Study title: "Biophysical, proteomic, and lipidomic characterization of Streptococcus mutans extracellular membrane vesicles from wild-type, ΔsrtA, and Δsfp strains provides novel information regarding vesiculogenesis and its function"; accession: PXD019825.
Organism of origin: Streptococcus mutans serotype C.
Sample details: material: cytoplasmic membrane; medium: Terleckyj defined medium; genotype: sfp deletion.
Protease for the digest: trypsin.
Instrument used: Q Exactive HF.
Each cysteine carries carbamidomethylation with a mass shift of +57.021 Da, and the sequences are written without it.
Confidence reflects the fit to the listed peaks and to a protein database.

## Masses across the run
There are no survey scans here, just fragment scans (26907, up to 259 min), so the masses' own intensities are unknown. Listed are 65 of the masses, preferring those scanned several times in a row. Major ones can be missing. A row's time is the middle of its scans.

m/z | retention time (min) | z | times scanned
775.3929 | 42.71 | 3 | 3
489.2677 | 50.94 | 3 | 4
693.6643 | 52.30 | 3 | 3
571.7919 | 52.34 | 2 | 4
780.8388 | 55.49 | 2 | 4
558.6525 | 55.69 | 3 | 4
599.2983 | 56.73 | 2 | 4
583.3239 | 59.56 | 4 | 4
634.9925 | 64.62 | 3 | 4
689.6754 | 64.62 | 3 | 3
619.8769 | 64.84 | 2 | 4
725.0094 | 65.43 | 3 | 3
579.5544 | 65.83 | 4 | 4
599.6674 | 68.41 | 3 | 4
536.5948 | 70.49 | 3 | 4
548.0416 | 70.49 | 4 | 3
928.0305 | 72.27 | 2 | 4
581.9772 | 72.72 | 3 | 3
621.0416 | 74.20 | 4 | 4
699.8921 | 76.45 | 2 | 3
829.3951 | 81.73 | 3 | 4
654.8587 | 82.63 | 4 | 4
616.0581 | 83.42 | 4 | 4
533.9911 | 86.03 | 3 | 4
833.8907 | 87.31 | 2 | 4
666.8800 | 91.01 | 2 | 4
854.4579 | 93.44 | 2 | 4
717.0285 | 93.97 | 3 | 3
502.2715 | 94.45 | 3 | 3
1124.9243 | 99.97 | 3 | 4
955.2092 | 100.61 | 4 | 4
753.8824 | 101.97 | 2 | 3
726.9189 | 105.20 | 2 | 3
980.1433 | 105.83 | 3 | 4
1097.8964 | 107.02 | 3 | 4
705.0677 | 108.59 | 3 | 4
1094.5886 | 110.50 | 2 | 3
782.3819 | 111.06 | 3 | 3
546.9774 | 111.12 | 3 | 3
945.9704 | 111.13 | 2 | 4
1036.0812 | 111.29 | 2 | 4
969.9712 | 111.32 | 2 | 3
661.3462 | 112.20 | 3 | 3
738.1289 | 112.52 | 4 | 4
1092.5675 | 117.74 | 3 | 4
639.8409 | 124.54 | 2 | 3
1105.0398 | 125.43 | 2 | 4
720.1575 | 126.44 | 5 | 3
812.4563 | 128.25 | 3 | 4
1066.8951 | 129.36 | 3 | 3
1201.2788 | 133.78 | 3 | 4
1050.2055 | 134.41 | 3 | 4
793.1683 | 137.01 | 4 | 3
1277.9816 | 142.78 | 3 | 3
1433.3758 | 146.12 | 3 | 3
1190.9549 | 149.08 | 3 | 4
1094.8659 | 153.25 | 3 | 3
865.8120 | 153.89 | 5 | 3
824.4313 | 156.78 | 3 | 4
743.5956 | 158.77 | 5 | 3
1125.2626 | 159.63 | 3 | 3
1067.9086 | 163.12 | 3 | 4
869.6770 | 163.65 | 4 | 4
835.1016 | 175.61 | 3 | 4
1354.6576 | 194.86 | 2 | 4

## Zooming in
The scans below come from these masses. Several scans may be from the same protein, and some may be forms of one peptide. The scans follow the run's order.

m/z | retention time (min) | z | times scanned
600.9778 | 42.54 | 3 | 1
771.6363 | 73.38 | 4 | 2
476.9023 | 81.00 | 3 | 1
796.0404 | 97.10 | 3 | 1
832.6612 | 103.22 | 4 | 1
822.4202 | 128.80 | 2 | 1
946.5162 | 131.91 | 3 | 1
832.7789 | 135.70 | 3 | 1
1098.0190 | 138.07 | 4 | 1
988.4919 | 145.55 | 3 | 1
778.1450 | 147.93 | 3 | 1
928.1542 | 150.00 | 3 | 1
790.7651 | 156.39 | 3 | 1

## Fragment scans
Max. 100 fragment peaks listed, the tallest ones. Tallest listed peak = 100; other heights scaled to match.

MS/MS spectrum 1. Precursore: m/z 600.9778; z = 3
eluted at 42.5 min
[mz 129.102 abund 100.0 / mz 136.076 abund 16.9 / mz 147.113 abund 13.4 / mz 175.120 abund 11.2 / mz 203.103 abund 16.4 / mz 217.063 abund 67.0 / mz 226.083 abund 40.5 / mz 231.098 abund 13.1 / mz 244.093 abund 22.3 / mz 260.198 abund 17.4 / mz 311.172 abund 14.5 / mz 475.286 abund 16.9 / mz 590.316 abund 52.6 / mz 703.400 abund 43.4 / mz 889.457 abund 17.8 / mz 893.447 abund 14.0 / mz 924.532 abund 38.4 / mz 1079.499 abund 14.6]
Peptide candidates: not identified

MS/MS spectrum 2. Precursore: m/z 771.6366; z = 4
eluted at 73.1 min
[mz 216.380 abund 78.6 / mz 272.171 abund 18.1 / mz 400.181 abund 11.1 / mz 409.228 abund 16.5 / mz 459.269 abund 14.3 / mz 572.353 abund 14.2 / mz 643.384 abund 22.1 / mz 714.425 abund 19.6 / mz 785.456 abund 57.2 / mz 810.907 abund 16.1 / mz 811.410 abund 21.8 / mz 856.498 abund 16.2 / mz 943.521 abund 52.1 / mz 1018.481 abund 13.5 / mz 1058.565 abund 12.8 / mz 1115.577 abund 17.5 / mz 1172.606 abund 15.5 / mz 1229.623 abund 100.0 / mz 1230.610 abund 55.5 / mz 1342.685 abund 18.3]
Peptide candidates: none found
A peptide near this m/z would explain some peaks: SIIGGGDSAAAAINLGR (2+), giving 459.27 y4, 572.35 y5, 714.43 y7, 856.50 y9, 1058.57 y11, 1115.58 y12, 1172.61 y13, 1229.62 y14

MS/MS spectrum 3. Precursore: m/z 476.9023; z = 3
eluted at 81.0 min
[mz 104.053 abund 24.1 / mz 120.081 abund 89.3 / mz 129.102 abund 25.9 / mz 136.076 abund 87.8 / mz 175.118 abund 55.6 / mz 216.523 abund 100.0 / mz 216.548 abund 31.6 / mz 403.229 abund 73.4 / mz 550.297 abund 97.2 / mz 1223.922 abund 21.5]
Peptide candidates:
#1 KNHEEEMKDLR (0.60)
Source protein: Keratin, type I cytoskeletal 10 (KRT10, P13645, Homo sapiens) (or a close relative), a common contaminant, if the peptide is right
Marked peaks: 403.23 y3, 175.12 y1, 104.05 imm(M)

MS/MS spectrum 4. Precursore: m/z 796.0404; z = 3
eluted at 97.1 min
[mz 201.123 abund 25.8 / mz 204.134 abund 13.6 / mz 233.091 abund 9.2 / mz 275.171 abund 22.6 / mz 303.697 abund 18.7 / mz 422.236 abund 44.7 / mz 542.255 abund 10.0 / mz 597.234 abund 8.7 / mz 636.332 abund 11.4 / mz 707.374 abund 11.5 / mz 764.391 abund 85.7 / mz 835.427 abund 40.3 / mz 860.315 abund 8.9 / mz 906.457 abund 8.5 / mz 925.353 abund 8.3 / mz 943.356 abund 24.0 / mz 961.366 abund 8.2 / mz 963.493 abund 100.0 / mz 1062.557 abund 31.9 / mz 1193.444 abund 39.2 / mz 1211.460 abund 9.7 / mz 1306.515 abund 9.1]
Peptide candidates:
#1 EVGTNDEDTYSIVGAAGADVFAGK (0.99)
Source protein: Transcription elongation factor GreA (greA, Q8DSP7)
Marked peaks: 963.49 y11, 764.39 y8, 422.24 y4, 835.43 y9, 1193.44 b11-H2O, 1062.56 y12, 201.12 a2, 943.36 b9-H2O, 275.17 y3, 204.13 y2, 707.37 y7, 636.33 y6, 1211.46 b11, 860.32 b8, 906.46 y10, 961.37 b9

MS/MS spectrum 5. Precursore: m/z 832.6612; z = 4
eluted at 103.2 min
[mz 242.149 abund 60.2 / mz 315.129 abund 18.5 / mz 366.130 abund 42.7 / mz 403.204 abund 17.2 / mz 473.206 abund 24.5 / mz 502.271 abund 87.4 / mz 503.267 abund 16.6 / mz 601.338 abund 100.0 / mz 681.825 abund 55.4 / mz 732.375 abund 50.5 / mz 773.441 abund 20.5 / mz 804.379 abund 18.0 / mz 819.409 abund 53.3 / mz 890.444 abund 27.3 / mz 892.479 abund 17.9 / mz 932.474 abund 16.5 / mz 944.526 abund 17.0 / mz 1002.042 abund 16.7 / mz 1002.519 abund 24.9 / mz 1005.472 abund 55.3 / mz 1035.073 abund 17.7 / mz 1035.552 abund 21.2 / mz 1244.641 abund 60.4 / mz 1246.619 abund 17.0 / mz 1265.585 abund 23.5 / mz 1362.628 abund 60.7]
Peptide candidates:
#1 IQSYDLTILEDNKHFFPPYDASMVVNNR as its M+1 isotope (0.90)
Source protein: Osmoprotectant ABC transporter substrate-binding protein (IGS65_007395, A0AAX1K1X3)
Marked peaks: 601.34 y5, 502.27 y4, 1362.63 y12, 242.15 b2, 681.83 y12^2, 1005.47 y9, 819.41 y7, 732.38 y6, 366.13 int SYD, 890.44 y8, 1265.59 y11, 804.38 b7-NH3, 403.20 y3

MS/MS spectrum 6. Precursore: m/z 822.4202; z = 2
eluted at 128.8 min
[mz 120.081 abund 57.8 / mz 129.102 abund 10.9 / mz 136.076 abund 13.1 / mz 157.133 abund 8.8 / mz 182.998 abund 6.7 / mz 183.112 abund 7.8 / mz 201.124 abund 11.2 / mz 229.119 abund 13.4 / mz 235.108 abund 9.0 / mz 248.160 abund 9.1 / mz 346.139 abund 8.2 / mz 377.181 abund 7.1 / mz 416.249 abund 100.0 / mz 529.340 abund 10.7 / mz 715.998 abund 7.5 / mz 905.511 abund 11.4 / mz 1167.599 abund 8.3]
Peptide candidates:
#1 LDFTDFTQFLPATK (0.90)
Source protein: 3'-5' exonuclease DinG (dinG, A0AAX1K382)
Marked peaks: 416.25 y4, 120.08 imm(F), 229.12 b2, 905.51 y8, 201.12 a2, 129.10 y1-H2O, 529.34 y5, 248.16 y2, 1167.60 y10, 377.18 int FTQ

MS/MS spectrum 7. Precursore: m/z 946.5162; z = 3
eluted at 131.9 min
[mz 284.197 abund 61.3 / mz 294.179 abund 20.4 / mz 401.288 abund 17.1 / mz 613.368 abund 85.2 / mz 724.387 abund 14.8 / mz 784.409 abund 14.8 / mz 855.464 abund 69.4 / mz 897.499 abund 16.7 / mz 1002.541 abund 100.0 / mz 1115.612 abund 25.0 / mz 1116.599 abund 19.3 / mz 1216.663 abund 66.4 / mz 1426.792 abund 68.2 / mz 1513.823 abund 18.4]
Peptide candidates:
#1 ALVISDGQILADQSPITLFNQPDILR (0.90)
Source protein: Putative ABC transporter ATP-binding protein SMU_1934c (sdcBA, Q93D97)
Marked peaks: 1002.54 y8, 613.37 y5, 855.46 y7, 1426.79 y12, 1216.66 y10, 284.20 b3, 1115.61 y9, 1513.82 y13, 401.29 y3, 897.50 b9, 784.41 b8, 724.39 y6-NH3

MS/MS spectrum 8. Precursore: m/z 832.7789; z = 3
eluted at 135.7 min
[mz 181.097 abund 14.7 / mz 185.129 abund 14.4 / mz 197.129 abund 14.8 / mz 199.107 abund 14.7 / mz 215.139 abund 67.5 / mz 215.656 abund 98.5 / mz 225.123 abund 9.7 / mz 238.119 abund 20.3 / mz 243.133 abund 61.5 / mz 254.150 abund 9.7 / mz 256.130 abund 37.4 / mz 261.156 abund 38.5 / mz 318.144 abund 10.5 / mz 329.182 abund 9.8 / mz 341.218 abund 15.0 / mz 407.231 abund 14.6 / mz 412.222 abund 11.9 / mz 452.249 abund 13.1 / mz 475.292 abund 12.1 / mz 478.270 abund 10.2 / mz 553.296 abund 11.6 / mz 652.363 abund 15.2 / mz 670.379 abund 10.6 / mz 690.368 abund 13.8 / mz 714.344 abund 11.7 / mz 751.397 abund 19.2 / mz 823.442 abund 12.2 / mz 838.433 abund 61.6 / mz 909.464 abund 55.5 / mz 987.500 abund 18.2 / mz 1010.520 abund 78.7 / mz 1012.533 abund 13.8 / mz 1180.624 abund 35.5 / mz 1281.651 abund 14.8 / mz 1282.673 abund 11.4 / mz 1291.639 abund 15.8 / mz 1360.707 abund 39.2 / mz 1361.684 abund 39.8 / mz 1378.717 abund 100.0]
Peptide candidates:
#1 ELLSAGVTSFLPTGLTASFETLNK (0.90)
Source protein: N-acetylglucosamine-6-phosphate deacetylase (nagA, A0AAX1K083)
Marked peaks: 1378.72 y13, 1010.52 y9, 215.14 a2, 838.43 y7, 243.13 b2, 909.46 y8, 1361.68 y13-NH3, 1360.71 y13-H2O, 261.16 y2, 256.13 int PTG, 1180.62 y11, 238.12 int PTG-H2O, 751.40 y6, 987.50 b10-H2O, 652.36 b7-H2O, 1281.65 y12, 181.10 int PT-H2O, 199.11 int PT, 475.29 y4, 553.30 b6-H2O, 670.38 b7, 329.18 int TLN, 225.12 b2-H2O

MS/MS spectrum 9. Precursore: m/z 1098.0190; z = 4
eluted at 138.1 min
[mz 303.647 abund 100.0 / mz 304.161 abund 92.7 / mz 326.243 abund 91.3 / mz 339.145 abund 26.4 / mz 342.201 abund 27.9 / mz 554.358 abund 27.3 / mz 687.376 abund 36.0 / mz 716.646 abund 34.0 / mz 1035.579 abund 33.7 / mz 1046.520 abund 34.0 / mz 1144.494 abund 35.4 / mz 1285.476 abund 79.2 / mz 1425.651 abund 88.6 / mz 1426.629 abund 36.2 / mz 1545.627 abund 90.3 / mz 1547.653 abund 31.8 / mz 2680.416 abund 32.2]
Peptide candidates:
#1 VILLDPAGQQFNQSYAEDLAQEGELIFICGHYEGYDER as its M+1 isotope (0.55)
Source protein: tRNA (guanine-N(1)-)-methyltransferase (trmD, Q8DUN6), if the peptide is right
Marked peaks: 304.16 y2, 326.24 b3, 1545.63 y12, 1285.48 y10, 1035.58 b10, 342.20 int LLD, 554.36 b5

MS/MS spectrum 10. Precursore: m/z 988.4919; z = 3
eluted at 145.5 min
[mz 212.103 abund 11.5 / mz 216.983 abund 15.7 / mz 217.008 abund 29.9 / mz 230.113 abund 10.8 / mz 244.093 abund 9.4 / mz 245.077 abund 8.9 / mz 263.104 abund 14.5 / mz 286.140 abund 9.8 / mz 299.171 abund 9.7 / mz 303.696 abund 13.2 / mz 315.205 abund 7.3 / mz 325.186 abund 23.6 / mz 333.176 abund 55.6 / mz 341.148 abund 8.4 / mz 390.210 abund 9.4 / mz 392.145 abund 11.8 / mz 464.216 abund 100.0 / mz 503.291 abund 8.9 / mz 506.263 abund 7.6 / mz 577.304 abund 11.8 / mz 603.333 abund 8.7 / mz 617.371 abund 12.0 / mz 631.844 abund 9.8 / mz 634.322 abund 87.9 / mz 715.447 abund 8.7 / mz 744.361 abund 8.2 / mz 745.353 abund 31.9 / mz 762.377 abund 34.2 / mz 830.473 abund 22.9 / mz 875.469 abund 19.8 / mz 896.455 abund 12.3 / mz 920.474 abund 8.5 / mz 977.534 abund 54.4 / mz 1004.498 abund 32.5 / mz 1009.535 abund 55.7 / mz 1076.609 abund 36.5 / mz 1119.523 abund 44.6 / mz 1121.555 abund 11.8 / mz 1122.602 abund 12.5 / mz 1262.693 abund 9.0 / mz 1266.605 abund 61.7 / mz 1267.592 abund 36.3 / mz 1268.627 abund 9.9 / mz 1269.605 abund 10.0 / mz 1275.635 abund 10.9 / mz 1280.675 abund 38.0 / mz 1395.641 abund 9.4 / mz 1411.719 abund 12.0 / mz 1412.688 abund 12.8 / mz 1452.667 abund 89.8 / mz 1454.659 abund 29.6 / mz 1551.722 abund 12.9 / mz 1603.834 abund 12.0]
Peptide candidates: no peptide assigned

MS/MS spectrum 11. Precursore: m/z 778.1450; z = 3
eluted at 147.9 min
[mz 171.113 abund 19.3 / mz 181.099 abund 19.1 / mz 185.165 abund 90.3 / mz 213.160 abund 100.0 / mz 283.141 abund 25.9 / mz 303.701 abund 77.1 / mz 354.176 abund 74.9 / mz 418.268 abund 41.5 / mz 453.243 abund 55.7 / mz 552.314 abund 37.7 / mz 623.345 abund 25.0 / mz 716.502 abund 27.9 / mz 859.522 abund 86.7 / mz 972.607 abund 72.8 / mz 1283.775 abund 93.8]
Peptide candidates:
#1 VIIPNAAVVATPTLINTLIGLTK (0.60)
Source protein: Amino acid ABC transporter permease (IGS65_005610, A0AAX1JZX6), if the peptide is right
Marked peaks: 213.16 b2, 1283.78 y12, 185.17 a2, 859.52 y8, 354.18 int PNAA, 972.61 y9, 453.24 int PNAAV, 418.27 y4, 552.31 int PNAAVV, 283.14 int PNA, 171.11 int AV

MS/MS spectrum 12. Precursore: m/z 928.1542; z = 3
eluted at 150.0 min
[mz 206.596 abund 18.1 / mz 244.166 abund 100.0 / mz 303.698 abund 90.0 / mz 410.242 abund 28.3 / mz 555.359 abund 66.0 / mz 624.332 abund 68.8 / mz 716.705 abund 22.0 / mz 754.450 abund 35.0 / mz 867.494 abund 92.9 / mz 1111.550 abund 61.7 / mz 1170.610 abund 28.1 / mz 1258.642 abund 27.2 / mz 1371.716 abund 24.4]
Peptide candidates:
#1 VSLAGVMIDESPVLLFDEPLANLDPK (0.60)
Source protein: Putative ABC transporter ATP-binding protein SMU_1934c (sdcBA, Q93D97), if the peptide is right
Marked peaks: 244.17 y2, 867.49 y8, 624.33 int PLANLD, 410.24 b5-H2O, 1258.64 y11, 1371.72 y12

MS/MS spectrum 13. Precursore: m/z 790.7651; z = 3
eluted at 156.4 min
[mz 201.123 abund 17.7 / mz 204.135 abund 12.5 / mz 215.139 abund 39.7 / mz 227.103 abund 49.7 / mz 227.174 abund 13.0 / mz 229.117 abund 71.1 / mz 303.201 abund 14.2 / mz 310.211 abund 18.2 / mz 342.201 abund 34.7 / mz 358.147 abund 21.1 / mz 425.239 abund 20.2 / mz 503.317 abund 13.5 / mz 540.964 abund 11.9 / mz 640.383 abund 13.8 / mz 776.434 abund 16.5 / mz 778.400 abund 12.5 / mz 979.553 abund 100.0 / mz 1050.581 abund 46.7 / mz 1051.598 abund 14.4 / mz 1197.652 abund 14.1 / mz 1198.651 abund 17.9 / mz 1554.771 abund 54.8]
Peptide candidates:
#1 IDILTLFPEMFAPLEHSIVGK (0.99)
Source protein: tRNA (guanine-N(1)-)-methyltransferase (trmD, Q8DUN6)
Marked peaks: 979.55 y9, 229.12 b2, 1554.77 y14, 227.10 int PE, 1050.58 y10, 215.14 int LT, 342.20 b3, 1198.65 y11 M+1, 201.12 a2, 303.20 y3, 1197.65 y11, 640.38 y6, 503.32 y5, 227.17 int IL, 204.14 y2

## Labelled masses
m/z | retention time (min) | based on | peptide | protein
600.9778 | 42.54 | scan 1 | unassigned | -
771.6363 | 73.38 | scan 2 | unassigned | -
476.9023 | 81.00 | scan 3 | KNHEEEMKDLR (uncertain) | KRT10 of Homo sapiens (or a close relative), a contaminant, if the peptide is right
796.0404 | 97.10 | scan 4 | EVGTNDEDTYSIVGAAGADVFAGK | greA
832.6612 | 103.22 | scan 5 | IQSYDLTILEDNKHFFPPYDASMVVNNR as its M+1 isotope | Osmoprotectant ABC transporter substrate-binding protein (A0AAX1K1X3)
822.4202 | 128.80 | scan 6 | LDFTDFTQFLPATK | dinG
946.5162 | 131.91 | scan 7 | ALVISDGQILADQSPITLFNQPDILR | sdcBA
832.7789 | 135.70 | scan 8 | ELLSAGVTSFLPTGLTASFETLNK | nagA
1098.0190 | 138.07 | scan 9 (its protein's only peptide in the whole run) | VILLDPAGQQFNQSYAEDLAQEGELIFICGHYEGYDER as its M+1 isotope (uncertain) | trmD, if the peptide is right (rests on one peptide)
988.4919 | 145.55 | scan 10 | unassigned | -
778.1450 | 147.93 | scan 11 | VIIPNAAVVATPTLINTLIGLTK (uncertain) | Amino acid ABC transporter permease (A0AAX1JZX6), if the peptide is right
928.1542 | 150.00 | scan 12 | VSLAGVMIDESPVLLFDEPLANLDPK (uncertain) | sdcBA, if the peptide is right
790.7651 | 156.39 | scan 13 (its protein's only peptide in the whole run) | IDILTLFPEMFAPLEHSIVGK | trmD (rests on one peptide)